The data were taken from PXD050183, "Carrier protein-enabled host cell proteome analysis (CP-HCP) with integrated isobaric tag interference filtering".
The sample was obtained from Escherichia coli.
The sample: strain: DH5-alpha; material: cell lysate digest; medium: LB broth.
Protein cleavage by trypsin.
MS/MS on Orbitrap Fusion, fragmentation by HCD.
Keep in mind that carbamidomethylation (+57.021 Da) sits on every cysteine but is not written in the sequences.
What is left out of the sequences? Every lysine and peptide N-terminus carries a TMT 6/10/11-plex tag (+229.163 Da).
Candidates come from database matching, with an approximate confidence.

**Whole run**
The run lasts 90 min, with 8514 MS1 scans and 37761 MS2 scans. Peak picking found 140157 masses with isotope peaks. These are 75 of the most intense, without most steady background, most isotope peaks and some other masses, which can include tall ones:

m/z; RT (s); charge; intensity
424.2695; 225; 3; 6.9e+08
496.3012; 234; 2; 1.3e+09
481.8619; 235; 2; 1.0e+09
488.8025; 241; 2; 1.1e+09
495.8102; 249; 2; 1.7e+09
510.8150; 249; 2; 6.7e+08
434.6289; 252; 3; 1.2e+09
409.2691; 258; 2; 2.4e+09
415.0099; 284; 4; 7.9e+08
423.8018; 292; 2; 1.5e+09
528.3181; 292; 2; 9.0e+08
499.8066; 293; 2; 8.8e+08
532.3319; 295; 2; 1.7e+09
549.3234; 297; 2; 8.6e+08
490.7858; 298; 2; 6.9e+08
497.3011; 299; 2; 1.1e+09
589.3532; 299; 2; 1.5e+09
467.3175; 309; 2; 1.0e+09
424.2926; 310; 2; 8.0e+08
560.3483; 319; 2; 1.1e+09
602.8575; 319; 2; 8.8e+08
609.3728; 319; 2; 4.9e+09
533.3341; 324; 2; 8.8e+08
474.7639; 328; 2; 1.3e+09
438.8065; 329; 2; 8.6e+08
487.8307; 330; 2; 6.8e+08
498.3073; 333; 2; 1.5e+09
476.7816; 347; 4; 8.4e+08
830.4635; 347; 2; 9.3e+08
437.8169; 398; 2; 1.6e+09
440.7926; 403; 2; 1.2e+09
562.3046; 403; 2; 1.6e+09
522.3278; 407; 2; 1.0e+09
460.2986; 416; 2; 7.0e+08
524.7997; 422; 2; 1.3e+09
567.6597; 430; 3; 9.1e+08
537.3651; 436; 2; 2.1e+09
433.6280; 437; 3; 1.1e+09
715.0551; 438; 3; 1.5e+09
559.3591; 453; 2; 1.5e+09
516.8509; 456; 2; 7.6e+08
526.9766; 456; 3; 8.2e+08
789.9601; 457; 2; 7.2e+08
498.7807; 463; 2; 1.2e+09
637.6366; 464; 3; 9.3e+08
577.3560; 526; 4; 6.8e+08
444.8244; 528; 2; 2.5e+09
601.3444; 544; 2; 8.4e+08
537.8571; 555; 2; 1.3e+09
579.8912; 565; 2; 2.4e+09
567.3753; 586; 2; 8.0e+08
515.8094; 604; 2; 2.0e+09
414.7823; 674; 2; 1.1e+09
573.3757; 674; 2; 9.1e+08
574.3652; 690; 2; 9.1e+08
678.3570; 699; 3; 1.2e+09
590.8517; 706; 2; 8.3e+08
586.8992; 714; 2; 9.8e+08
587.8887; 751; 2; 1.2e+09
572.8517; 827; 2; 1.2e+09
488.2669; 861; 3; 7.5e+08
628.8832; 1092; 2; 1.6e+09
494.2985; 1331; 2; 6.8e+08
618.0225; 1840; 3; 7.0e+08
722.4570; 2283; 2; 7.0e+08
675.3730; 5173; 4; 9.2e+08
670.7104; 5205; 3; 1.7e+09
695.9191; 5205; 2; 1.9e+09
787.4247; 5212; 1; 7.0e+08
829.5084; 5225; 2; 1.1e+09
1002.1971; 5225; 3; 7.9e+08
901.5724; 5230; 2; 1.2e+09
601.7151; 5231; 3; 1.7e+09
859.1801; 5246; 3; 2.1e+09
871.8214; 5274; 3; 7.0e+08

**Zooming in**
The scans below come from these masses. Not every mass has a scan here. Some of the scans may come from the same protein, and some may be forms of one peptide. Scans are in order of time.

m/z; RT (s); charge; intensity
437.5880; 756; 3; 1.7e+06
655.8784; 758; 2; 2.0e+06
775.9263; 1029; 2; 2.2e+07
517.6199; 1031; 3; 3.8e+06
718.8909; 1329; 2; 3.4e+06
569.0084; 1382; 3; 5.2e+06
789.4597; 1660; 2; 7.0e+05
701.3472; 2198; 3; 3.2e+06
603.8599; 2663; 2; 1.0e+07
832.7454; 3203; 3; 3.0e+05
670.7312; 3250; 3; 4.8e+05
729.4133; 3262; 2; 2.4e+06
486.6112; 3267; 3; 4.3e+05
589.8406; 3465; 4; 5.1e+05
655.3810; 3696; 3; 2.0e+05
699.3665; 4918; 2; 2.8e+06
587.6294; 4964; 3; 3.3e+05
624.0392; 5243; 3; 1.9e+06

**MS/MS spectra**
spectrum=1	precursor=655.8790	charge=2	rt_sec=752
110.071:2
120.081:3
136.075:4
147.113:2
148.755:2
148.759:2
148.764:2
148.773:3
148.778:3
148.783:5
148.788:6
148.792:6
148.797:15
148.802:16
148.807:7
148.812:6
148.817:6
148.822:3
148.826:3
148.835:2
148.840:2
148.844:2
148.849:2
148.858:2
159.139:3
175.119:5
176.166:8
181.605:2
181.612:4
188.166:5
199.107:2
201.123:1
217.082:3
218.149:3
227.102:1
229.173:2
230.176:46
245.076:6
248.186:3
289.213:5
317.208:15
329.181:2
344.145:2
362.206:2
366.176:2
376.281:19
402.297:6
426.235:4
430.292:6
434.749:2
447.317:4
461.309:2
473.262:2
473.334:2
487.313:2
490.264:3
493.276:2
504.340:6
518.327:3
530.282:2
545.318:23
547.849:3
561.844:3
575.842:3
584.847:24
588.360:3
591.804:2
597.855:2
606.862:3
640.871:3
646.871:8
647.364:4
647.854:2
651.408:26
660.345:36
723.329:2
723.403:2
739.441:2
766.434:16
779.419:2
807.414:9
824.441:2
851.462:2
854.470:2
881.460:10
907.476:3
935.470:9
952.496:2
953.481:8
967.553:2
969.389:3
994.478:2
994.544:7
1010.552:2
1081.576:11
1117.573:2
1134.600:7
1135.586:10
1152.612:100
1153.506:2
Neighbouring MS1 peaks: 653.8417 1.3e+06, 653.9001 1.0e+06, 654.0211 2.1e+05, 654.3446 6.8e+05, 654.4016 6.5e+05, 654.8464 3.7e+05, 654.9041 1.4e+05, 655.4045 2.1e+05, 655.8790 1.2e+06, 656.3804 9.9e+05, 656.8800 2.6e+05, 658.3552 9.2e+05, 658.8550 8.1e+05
Leading candidate: SIDDFQK
Confidence: 99%
Protein: L-threonine 3-dehydrogenase (tdh, Q8XEJ1)
Fragment annotation: 376.281 y1+, 504.340 y2+, 651.408 y3+, 766.434 y4+, 881.460 y5+, 994.544 y6+, 317.208 b1+, 430.292 b2+, 545.318 b3+, 660.345 b4+, 807.414 b5+, 935.470 b6+, 487.313 y2-NH3+, 289.213 a1+, 402.297 a2+, 779.419 a5+, 907.476 a6+, 646.871 p-H2O++, 647.364 p-NH3++, 120.081 immonium F

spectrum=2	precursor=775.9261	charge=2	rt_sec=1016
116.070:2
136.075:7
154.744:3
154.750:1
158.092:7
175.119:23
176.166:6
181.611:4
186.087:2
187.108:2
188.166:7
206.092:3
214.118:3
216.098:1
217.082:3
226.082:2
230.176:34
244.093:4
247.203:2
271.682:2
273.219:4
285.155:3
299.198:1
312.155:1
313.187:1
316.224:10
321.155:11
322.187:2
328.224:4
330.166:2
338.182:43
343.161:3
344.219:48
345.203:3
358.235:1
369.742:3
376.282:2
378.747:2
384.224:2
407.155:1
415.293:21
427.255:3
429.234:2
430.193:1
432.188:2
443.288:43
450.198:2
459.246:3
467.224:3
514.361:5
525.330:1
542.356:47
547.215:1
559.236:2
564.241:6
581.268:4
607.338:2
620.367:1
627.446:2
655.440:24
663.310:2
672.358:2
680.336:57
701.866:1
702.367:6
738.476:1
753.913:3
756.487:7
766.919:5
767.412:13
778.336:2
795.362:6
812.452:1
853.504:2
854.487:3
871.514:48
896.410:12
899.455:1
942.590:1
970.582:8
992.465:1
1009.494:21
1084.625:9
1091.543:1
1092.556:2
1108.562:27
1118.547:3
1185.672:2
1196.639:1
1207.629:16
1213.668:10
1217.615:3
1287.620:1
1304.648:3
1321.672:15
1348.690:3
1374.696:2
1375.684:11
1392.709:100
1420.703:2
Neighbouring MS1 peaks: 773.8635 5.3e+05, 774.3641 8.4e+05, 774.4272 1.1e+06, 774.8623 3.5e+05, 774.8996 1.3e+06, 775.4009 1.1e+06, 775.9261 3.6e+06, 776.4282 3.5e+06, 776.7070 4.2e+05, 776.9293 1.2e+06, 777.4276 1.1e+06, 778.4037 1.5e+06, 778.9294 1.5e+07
Leading candidate: NVVITDVNEYR
Confidence: 99%
Protein: L-threonine 3-dehydrogenase (tdh, Q8XEJ1)
Fragment annotation: 175.119 y1+, 338.182 y2+, 467.224 y3+, 581.268 y4+, 680.336 y5+, 795.362 y6+, 896.410 y7+, 1009.494 y8+, 1108.562 y9+, 1207.629 y10+, 655.440 b4+, 756.487 b5+, 871.514 b6+, 970.582 b7+, 1084.625 b8+, 1213.668 b9+, 158.092 y1-NH3+, 321.155 y2-NH3+, 450.198 y3-NH3+, 564.241 y4-NH3+, 663.310 y5-NH3+, 778.336 y6-NH3+, 992.465 y8-NH3+, 1091.543 y9-NH3+, 738.476 b5-H2O+, 853.504 b6-H2O+, 854.487 b6-NH3+, 1196.639 b9-NH3+, 1185.672 a9+, 766.919 p-H2O++, 767.412 p-NH3++, 214.118 int(VN), 216.098 int(NE-CO), 217.082 int(TD), 226.082 int(NE-H2O), 244.093 int(NE), 312.155 int(ITD-H2O), 330.166 int(ITD), 343.161 int(VNE), 407.155 int(NEY), 429.234 int(VITD), 430.193 int(TDVN), 136.075 immonium Y, 1092.556 y9-NH3+ isotope

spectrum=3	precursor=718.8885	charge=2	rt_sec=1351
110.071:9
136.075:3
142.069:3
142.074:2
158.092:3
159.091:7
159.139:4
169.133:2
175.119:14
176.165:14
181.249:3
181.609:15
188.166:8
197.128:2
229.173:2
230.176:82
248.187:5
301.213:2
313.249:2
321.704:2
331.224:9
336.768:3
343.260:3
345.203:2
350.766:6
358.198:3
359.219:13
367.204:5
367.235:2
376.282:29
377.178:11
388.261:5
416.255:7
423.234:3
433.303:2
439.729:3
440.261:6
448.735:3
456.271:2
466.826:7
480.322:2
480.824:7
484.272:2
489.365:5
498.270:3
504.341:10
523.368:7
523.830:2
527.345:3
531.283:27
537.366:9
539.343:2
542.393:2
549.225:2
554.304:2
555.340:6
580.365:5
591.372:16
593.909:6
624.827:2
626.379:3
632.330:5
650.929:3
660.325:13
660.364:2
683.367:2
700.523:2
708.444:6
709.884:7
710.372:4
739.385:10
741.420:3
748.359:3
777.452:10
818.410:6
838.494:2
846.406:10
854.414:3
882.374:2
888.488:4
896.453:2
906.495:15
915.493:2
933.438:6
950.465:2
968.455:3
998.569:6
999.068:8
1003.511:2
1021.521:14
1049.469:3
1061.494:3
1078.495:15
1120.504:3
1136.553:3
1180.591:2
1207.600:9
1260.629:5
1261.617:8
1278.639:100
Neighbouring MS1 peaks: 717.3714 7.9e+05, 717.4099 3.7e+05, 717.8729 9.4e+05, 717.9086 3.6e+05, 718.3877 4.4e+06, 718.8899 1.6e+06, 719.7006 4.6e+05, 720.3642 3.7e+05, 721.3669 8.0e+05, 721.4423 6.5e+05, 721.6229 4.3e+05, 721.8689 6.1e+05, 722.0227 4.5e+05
Leading candidate: WDEWSQK
Confidence: 99%
Protein: L-threonine 3-dehydrogenase (tdh, Q8XEJ1)
Fragment annotation: 376.282 y1+, 504.341 y2+, 591.372 y3+, 777.452 y4+, 906.495 y5+, 1021.521 y6+, 416.255 b1+, 531.283 b2+, 660.325 b3+, 846.406 b4+, 933.438 b5+, 1061.494 b6+, 888.488 y5-H2O+, 1003.511 y6-H2O+, 388.261 a1+, 632.330 a3+, 818.410 a4+, 709.884 p-H2O++, 710.372 p-NH3++, 159.091 immonium W

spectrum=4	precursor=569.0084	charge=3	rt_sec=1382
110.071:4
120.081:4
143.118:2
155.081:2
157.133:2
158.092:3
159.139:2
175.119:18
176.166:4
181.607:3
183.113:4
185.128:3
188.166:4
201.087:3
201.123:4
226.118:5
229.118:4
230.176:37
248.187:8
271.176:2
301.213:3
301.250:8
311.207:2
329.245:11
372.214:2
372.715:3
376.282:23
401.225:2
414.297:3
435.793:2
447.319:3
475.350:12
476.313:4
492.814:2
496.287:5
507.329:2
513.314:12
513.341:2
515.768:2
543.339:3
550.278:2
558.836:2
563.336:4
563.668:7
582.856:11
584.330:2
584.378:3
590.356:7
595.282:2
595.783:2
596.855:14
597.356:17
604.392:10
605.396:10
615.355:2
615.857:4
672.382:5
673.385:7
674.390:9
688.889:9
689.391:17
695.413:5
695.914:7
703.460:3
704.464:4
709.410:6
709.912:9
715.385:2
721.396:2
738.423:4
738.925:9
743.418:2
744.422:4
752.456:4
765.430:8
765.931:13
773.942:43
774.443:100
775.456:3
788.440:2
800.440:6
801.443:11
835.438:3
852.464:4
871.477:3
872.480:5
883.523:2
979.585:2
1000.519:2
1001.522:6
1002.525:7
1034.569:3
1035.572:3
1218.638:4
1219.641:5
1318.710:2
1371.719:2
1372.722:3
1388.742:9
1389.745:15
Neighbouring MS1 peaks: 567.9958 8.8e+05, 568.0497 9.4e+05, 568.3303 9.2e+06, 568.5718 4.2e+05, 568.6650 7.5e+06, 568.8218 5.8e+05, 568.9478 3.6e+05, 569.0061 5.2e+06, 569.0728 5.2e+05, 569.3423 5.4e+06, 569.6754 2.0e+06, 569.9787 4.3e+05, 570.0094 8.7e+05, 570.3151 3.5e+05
Leading candidate: VFNMNKPGALR
Confidence: 99%
Protein: Uridylate kinase (pyrH, P0A7F1)
Fragment annotation: 175.119 y1+, 513.314 y5+, 435.793 y6++, 492.814 y7++, 615.355 y9++, 688.889 y10++, 329.245 b1+, 476.313 b2+, 590.356 b3+, 721.396 b4+, 835.438 b5+, 596.855 b6++, 709.410 b9++, 158.092 y1-NH3+, 271.176 y2-NH3+, 496.287 y5-NH3+, 301.250 a1+, 563.336 p-NH3+++, 120.081 immonium F, 563.668 p-NH3+++ isotope, 597.356 b6++ isotope, 709.912 b9++ isotope

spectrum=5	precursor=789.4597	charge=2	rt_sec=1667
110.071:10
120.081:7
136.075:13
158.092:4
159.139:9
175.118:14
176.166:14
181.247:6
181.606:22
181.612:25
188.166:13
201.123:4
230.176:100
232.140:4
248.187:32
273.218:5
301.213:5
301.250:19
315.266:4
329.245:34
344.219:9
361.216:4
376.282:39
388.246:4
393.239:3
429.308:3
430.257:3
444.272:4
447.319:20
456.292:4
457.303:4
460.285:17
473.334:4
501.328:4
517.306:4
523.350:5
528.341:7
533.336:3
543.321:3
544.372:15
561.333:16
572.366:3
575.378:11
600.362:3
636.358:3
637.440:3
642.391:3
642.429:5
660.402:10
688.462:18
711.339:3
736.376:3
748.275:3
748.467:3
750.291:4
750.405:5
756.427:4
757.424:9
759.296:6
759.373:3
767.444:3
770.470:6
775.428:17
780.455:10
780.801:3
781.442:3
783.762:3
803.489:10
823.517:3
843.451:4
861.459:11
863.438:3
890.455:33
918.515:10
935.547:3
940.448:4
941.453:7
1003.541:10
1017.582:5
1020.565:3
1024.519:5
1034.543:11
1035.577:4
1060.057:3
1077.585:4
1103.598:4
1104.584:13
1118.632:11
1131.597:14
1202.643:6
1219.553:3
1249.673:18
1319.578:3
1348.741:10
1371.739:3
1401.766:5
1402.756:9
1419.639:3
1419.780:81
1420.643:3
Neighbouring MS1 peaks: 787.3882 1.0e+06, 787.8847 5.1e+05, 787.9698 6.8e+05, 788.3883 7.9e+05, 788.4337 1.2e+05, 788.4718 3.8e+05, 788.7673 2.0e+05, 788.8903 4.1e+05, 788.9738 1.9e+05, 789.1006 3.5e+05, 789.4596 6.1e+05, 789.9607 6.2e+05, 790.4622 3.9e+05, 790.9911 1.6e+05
Leading candidate: VDGVFTADPAK
Confidence: 95%
Protein: Uridylate kinase (pyrH, P0A7F1)
Fragment annotation: 376.282 y1+, 447.319 y2+, 544.372 y3+, 1249.673 y10+, 329.245 b1+, 444.272 b2+, 600.362 b4+, 1034.543 b8+, 1131.597 b9+, 1202.643 b10+, 429.308 y2-H2O+, 301.250 a1+, 572.366 a4+, 780.455 p-H2O++, 120.081 immonium F

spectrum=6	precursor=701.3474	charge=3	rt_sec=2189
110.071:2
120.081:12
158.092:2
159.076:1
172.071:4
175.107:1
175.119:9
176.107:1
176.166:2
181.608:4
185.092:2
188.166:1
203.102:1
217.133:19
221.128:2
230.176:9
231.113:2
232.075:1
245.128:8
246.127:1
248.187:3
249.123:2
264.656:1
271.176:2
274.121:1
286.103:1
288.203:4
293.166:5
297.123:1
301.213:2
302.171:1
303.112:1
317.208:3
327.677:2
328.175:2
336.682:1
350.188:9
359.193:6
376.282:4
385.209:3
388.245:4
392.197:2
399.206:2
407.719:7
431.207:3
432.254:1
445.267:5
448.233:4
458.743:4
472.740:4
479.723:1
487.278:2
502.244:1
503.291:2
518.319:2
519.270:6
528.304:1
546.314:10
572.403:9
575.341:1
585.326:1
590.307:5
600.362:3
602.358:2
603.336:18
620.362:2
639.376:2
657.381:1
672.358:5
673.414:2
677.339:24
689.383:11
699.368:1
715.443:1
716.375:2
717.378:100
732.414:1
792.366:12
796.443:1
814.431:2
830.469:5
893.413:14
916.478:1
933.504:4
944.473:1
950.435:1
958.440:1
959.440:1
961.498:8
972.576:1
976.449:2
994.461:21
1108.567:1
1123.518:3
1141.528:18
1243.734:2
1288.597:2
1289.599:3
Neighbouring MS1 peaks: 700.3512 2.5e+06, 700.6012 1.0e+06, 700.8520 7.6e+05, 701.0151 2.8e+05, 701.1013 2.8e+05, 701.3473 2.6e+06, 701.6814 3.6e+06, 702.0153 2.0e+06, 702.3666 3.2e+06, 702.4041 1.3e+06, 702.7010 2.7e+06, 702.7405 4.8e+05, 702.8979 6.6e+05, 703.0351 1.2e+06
Leading candidate: SAGTGNPFFTTDSAACLR
Confidence: 99%
Protein: Uridylate kinase (pyrH, P0A7F1)
Fragment annotation: 175.119 y1+, 288.203 y2+, 448.233 y3+, 519.270 y4+, 590.307 y5+, 677.339 y6+, 792.366 y7+, 893.413 y8+, 994.461 y9+, 1141.528 y10+, 1288.597 y11+, 603.336 b5+, 717.378 b6+, 814.431 b7+, 961.498 b8+, 1108.567 b9+, 158.092 y1-NH3+, 271.176 y2-NH3+, 431.207 y3-NH3+, 502.244 y4-NH3+, 976.449 y9-H2O+, 1123.518 y10-H2O+, 699.368 b6-H2O+, 944.473 b8-NH3+, 933.504 a8+, 159.076 int(GT), 172.071 int(GN), 175.107 int(TT-CO), 185.092 int(TT-H2O), 203.102 int(TT), 217.133 int(PF-CO), 221.128 int(FT-CO), 231.113 int(FT-H2O), 232.075 int(AC), 245.128 int(PF), 246.127 int(CL-CO), 249.123 int(FT), 274.121 int(CL), 303.112 int(AAC), 392.197 int(PFF), 120.081 immonium F

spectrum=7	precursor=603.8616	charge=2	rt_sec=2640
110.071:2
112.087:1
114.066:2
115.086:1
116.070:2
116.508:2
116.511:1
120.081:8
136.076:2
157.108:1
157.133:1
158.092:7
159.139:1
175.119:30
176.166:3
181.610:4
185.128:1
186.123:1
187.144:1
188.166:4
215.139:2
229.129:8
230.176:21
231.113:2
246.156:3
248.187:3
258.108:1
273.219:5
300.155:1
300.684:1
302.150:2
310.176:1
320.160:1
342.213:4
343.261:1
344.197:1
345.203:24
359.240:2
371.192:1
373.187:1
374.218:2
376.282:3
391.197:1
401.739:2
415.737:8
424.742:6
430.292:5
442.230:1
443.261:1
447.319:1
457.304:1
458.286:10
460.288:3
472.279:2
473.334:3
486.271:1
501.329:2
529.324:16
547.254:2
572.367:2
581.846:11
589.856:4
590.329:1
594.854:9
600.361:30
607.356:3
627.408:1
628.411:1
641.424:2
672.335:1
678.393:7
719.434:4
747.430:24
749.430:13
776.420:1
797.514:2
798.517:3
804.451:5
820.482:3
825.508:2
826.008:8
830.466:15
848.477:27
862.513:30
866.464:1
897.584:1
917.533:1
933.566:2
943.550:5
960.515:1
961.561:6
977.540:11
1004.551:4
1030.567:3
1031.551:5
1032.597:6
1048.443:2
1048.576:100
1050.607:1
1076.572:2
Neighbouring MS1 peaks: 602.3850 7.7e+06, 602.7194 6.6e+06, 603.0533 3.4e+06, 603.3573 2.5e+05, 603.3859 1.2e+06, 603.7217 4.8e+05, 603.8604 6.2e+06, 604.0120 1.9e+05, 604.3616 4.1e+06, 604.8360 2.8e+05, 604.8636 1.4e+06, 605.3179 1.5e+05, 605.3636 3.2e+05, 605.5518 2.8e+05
Leading candidate: DLAAFTLAR
Confidence: 99%
Protein: Uridylate kinase (pyrH, P0A7F1)
Fragment annotation: 175.119 y1+, 246.156 y2+, 359.240 y3+, 460.288 y4+, 607.356 y5+, 678.393 y6+, 749.430 y7+, 862.513 y8+, 345.203 b1+, 458.286 b2+, 529.324 b3+, 600.361 b4+, 747.430 b5+, 848.477 b6+, 961.561 b7+, 1032.597 b8+, 157.108 y1-H2O+, 158.092 y1-NH3+, 229.129 y2-NH3+, 342.213 y3-NH3+, 443.261 y4-NH3+, 590.329 y5-NH3+, 830.466 b6-H2O+, 943.550 b7-H2O+, 430.292 a2+, 501.329 a3+, 719.434 a5+, 820.482 a6+, 933.566 a7+, 594.854 p-H2O++, 157.133 int(LA-CO), 185.128 int(LA), 187.144 int(TL-CO), 215.139 int(TL), 302.150 int(AFT-H2O), 320.160 int(AFT), 391.197 int(AAFT), 112.087 immonium R-NH3, 120.081 immonium F

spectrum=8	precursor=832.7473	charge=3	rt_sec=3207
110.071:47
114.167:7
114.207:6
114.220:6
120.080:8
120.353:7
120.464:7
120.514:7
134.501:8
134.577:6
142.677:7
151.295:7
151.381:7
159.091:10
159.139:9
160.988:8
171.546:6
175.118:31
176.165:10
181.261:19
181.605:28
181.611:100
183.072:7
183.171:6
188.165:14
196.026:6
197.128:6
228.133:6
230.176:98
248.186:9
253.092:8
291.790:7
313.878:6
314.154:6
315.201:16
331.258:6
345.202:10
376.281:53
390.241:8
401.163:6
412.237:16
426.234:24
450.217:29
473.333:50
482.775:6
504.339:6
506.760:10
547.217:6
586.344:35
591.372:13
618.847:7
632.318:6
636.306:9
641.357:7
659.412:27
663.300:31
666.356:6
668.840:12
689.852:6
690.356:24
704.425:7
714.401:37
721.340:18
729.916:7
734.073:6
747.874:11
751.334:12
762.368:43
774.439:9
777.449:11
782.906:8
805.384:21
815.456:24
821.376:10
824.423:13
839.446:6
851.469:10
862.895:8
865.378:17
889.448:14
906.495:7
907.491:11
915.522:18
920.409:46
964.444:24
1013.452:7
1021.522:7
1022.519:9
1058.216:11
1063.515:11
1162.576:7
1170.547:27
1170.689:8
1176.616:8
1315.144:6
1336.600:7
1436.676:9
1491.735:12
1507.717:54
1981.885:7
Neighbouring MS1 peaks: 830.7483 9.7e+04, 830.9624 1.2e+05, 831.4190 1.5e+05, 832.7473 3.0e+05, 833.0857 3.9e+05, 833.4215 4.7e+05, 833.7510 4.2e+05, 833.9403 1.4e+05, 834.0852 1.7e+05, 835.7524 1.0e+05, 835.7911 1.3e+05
Against scan 3, this peptide measures about 1059.46 Da heavier. The peaks in common include scan 3's y1+, y2+, y3+, y4+, y5+ and y6+.
Leading candidate: CGTDVHIYNWDEWSQK
Confidence: 99%
Protein: L-threonine 3-dehydrogenase (tdh, Q8XEJ1)
Fragment annotation: 376.281 y1+, 504.339 y2+, 591.372 y3+, 777.449 y4+, 906.495 y5+, 1021.522 y6+, 663.300 b4+, 762.368 b5+, 450.217 b6++, 506.760 b7++, 636.306 b9-H2O++, 110.071 immonium H, 159.091 immonium W

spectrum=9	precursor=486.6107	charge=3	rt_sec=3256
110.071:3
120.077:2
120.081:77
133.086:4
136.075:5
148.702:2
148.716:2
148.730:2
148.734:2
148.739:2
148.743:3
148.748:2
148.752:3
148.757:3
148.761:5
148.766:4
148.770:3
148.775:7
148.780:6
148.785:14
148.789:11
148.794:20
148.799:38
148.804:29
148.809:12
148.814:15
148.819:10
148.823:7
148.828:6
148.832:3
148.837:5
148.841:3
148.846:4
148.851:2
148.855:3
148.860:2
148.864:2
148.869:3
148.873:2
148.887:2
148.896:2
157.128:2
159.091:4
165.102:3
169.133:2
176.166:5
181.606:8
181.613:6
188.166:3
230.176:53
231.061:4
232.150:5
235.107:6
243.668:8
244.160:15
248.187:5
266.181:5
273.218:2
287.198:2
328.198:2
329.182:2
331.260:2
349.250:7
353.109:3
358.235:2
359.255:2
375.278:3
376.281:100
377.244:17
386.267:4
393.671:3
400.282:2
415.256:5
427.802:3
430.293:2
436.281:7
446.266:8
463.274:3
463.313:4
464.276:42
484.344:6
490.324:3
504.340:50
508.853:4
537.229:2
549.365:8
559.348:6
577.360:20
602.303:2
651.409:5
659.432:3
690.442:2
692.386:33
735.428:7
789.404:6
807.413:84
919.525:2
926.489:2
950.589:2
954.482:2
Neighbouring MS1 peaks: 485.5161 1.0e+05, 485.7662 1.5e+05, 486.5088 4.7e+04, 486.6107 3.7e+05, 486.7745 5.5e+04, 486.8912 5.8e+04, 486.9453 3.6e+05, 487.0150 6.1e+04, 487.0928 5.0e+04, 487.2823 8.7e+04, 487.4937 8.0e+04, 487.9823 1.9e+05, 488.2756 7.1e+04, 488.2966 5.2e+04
Against scan 1, the neutral mass is about 147.07 Da heavier. The peaks in common include scan 1's y1+, y2+ and y3+. Shifted by that mass: that scan's b1+ to 464.276 (b2+ here), b2+ to 577.360 (b3+ here), b3+ to 692.386 (b4+ here), b4+ to 807.413 (b5+ here), b5+ to 954.482 (b6+ here).
Leading candidate: FSIDDFQK
Confidence: 99%
Protein: L-threonine 3-dehydrogenase (tdh, Q8XEJ1)
Fragment annotation: 376.281 y1+, 504.340 y2+, 651.409 y3+, 377.244 b1+, 464.276 b2+, 577.360 b3+, 692.386 b4+, 807.413 b5+, 954.482 b6+, 359.255 y1-NH3+, 244.160 y2-NH3++, 446.266 b2-H2O+, 559.348 b3-H2O+, 789.404 b5-H2O+, 349.250 a1+, 436.281 a2+, 549.365 a3+, 926.489 a6+, 120.081 immonium F

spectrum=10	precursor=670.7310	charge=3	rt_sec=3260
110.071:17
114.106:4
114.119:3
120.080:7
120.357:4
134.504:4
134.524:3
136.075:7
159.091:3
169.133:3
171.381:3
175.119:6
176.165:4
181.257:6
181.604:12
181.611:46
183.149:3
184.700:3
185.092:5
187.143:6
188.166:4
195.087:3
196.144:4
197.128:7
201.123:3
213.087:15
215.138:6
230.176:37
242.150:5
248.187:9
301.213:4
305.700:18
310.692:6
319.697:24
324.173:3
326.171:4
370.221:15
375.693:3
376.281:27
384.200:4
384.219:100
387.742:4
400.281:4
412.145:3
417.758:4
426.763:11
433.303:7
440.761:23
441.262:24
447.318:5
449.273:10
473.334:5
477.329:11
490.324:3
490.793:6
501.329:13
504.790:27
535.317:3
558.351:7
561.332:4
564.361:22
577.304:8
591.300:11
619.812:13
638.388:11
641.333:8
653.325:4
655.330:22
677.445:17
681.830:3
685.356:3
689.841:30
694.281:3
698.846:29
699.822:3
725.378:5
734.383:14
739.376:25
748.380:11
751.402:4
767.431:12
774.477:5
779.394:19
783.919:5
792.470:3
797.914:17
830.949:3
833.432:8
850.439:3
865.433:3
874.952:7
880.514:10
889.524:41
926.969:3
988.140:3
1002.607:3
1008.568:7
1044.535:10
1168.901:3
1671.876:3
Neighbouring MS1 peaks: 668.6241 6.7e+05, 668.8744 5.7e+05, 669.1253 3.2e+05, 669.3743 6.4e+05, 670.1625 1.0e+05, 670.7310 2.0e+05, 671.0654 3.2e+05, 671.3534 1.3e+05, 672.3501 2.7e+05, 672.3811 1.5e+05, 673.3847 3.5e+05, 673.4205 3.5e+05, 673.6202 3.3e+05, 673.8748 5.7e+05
Leading candidate: GITHEIQIPDISTK
Confidence: 99%
Protein: Cytochrome c-552 (nrfA, P0ABL0)
Fragment annotation: 376.281 y1+, 477.329 y2+, 564.361 y3+, 677.445 y4+, 792.470 y5+, 889.524 y6+, 1002.607 y7+, 400.281 b2+, 501.329 b3+, 638.388 b4+, 319.697 b4++, 767.431 b5+, 384.219 b5++, 880.514 b6+, 440.761 b6++, 1008.568 b7+, 504.790 b7++, 561.332 b8++, 310.692 b4-H2O++, 473.334 a3+, 326.171 int(IPD), 110.071 immonium H, 441.262 b6++ isotope

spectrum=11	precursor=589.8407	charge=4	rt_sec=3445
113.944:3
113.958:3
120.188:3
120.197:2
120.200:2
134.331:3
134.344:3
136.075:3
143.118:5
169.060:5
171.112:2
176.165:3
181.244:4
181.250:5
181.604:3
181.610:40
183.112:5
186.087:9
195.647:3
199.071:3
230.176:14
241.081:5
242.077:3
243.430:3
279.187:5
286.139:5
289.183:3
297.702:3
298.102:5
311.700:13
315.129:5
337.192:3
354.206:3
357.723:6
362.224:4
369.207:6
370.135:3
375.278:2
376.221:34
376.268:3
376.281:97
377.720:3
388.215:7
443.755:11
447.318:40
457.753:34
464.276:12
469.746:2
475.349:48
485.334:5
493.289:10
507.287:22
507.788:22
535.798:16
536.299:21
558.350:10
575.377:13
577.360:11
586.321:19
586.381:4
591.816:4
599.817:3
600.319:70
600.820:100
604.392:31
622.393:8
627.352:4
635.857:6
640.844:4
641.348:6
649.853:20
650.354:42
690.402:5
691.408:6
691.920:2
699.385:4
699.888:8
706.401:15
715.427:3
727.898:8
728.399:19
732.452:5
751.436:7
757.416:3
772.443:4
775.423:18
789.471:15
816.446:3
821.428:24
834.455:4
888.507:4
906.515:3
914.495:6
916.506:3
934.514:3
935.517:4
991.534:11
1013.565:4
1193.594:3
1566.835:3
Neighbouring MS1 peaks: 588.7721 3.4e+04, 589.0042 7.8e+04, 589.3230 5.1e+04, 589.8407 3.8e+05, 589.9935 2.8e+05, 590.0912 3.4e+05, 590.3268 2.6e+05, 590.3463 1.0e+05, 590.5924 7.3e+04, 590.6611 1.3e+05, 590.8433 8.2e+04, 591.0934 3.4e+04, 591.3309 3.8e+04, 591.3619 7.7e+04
Leading candidate: VVGHEYVGEVVGIGQEVK
Confidence: 99%
Protein: L-threonine 3-dehydrogenase (tdh, Q8XEJ1)
Fragment annotation: 376.281 y1+, 475.349 y2+, 604.392 y3+, 732.452 y4+, 789.471 y5+, 485.334 b3+, 622.393 b4+, 311.700 b4++, 751.436 b5+, 376.221 b5++, 914.495 b6+, 457.753 b6++, 1013.565 b7+, 507.287 b7++, 535.798 b8++, 600.319 b9++, 649.853 b10++, 699.385 b11++, 727.898 b12++, 586.381 y3-H2O+, 715.427 y4-NH3+, 357.723 y4-H2O++, 772.443 y5-NH3+, 640.844 b10-H2O++, 143.118 int(GI-CO), 171.112 int(GI), 186.087 int(GQ), 286.139 int(VGE), 315.129 int(GQE), 136.075 immonium Y, 507.788 b7++ isotope, 536.299 b8++ isotope, 600.820 b9++ isotope, 641.348 b10-H2O++ isotope

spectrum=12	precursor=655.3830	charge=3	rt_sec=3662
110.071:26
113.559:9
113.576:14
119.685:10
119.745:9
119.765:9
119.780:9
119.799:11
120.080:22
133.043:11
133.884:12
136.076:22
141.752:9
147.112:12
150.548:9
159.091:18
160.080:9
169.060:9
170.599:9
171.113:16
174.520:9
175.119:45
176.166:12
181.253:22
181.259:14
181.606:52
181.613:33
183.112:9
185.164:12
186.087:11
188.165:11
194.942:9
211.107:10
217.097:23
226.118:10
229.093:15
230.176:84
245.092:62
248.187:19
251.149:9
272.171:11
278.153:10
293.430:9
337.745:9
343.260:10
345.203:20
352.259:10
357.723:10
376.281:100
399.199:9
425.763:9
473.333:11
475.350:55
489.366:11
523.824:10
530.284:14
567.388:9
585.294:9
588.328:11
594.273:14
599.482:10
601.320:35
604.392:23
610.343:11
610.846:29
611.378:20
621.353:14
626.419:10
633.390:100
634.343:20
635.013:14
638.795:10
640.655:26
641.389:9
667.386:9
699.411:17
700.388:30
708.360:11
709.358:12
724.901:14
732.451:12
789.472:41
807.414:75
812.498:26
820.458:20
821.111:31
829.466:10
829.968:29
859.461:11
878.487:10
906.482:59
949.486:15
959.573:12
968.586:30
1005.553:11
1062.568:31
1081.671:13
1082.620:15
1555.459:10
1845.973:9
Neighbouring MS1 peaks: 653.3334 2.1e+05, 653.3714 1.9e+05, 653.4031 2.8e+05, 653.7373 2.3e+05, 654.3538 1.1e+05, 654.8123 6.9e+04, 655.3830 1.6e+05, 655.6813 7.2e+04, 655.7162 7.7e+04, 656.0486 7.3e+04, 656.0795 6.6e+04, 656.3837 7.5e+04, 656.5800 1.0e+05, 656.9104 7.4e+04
Compared with scan 11, this peptide measures about 392.21 Da lighter. The peaks in common include that scan's y1+, y2+, y3+, y4+ and y5+. Moved by the same mass: scan 11's b7+ to 621.353 (b3+ here).
Leading candidate: EYVGEVVGIGQEVK
Confidence: 99%
Protein: L-threonine 3-dehydrogenase (tdh, Q8XEJ1)
Fragment annotation: 376.281 y1+, 475.350 y2+, 604.392 y3+, 732.451 y4+, 789.472 y5+, 959.573 y7+, 621.353 b3+, 807.414 b5+, 906.482 b6+, 1005.553 b7+, 1062.568 b8+, 357.723 y4-H2O++, 878.487 a6+, 136.076 immonium Y

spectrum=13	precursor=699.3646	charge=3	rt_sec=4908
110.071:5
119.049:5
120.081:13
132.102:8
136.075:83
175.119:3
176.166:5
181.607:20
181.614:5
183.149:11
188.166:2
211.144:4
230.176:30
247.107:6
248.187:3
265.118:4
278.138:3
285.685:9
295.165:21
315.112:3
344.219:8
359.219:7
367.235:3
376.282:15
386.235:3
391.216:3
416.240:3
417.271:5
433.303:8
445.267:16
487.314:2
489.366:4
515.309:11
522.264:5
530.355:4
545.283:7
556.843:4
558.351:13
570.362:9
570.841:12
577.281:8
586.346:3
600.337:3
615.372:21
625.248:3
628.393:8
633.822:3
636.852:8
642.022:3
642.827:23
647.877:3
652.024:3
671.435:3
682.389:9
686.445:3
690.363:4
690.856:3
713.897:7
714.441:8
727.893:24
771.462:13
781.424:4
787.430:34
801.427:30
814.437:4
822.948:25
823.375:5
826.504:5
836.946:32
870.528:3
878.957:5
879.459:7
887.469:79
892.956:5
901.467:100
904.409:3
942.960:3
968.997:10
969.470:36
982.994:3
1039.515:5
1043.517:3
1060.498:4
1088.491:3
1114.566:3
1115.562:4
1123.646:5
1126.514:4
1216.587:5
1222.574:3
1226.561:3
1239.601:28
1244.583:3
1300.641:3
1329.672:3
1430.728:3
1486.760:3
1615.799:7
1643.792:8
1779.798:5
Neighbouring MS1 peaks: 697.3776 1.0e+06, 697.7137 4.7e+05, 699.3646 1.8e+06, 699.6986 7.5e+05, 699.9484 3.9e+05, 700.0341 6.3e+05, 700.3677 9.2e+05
Leading candidate: NTIGVGVNRPGCFAEYL
Confidence: 99%
Protein: L-threonine 3-dehydrogenase (tdh, Q8XEJ1)
Fragment annotation: 132.102 y1+, 295.165 y2+, 1226.561 y10+, 344.219 b1+, 445.267 b2+, 558.351 b3+, 615.372 b4+, 714.441 b5+, 771.462 b6+, 870.528 b7+, 570.841 b9++, 647.877 b11++, 727.893 b12++, 801.427 b13++, 836.946 b14++, 901.467 b15++, 982.994 b16++, 1123.646 b9-NH3+, 892.956 b15-NH3++, 417.271 a2+, 530.355 a3+, 686.445 a5+, 315.112 int(PGC), 120.081 immonium F, 136.075 immonium Y

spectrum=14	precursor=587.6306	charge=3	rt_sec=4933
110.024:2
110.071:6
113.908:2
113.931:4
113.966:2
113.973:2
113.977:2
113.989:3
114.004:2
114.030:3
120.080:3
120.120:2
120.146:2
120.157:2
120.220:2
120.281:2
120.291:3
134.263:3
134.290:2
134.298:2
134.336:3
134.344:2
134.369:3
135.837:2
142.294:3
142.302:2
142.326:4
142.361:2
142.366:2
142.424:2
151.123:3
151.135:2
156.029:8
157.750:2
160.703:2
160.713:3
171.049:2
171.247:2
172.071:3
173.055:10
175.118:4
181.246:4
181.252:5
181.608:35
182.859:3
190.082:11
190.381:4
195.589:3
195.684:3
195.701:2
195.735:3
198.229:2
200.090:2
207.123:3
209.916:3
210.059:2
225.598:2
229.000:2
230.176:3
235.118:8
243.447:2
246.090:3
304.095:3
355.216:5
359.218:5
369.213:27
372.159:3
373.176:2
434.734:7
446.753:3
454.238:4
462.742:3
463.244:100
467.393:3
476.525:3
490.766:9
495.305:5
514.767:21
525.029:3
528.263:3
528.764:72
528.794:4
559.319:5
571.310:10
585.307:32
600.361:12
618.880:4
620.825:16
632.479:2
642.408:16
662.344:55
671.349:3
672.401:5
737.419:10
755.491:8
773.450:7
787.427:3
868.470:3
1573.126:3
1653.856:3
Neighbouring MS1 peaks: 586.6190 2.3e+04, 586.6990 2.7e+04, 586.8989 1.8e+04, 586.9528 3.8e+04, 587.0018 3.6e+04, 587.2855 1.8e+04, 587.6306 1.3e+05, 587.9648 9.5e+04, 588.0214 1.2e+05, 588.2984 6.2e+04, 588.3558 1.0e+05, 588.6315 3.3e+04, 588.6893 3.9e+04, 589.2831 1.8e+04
Leading candidate: VVGDHMGMLATVMNG
Confidence: 99%
Protein: Uridylate kinase (pyrH, P0A7F1)
Fragment annotation: 190.082 y2+, 600.361 b4+, 737.419 b5+, 369.213 b5++, 434.734 b6++, 463.244 b7++, 528.764 b8++, 585.307 b9++, 620.825 b10++, 671.349 b11++, 172.071 y2-H2O+, 173.055 y2-NH3+, 304.095 y3-NH3+, 454.238 b7-H2O++, 662.344 b11-H2O++, 246.090 int(MN), 110.071 immonium H

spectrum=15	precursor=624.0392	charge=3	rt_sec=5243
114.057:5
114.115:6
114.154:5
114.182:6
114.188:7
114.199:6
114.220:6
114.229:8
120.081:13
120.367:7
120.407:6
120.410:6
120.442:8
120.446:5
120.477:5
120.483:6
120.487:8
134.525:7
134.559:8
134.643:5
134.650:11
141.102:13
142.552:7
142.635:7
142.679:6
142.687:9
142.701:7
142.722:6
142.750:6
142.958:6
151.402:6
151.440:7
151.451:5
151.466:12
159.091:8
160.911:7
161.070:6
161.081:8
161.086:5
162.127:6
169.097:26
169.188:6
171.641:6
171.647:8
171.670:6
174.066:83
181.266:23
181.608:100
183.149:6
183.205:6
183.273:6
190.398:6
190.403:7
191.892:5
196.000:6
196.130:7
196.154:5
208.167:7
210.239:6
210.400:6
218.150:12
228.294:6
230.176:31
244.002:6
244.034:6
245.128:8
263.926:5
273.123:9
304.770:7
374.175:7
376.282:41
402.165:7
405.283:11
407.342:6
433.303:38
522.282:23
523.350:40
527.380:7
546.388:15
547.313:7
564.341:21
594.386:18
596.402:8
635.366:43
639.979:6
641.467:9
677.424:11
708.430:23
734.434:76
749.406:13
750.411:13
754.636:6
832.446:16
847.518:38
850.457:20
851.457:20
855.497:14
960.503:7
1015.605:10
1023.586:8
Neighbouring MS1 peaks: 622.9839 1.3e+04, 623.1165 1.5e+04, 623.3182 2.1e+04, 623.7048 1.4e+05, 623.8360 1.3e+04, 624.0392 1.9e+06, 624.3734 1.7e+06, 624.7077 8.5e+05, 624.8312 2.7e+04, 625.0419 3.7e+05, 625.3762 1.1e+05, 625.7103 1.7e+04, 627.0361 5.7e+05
Leading candidate: EYLVIPAFNAFK
Confidence: 99%
Protein: L-threonine 3-dehydrogenase (tdh, Q8XEJ1)
Fragment annotation: 376.282 y1+, 523.350 y2+, 594.386 y3+, 708.430 y4+, 855.497 y5+, 1023.586 y7+, 522.282 b2+, 635.366 b3+, 734.434 b4+, 847.518 b5+, 1015.605 b7+, 120.081 immonium F

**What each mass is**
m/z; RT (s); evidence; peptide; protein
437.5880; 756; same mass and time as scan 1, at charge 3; SIDDFQK; tdh
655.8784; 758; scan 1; SIDDFQK; tdh
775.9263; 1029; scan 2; NVVITDVNEYR; tdh
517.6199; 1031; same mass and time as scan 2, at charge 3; NVVITDVNEYR; tdh
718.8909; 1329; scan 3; WDEWSQK; tdh
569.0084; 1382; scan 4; VFNMNKPGALR; pyrH
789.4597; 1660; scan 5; VDGVFTADPAK; pyrH
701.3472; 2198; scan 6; SAGTGNPFFTTDSAACLR; pyrH
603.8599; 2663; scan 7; DLAAFTLAR; pyrH
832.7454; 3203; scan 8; CGTDVHIYNWDEWSQK; tdh
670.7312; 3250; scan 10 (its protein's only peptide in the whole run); GITHEIQIPDISTK; nrfA (rests on one peptide)
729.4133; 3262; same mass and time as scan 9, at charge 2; FSIDDFQK; tdh
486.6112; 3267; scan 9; FSIDDFQK; tdh
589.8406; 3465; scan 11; VVGHEYVGEVVGIGQEVK; tdh
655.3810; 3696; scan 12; EYVGEVVGIGQEVK; tdh
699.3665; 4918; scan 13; NTIGVGVNRPGCFAEYL; tdh
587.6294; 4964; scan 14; VVGDHMGMLATVMNG; pyrH
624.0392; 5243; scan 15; EYLVIPAFNAFK; tdh

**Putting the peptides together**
- Scans 1, 2, 3, 8, 9, 11, 12, 13 and 15: 9 peptides of L-threonine 3-dehydrogenase (tdh, Q8XEJ1). These scans cover residues 38-53, 60-77, 109-134, 190-200 and 316-323 of its 341 residues.
- Scans 4, 5, 6, 7 and 14: 5 peptides of Uridylate kinase (pyrH, P0A7F1). These scans cover residues 74-88, 135-152, 167-177, 201-209 and 217-227 of its 241 residues.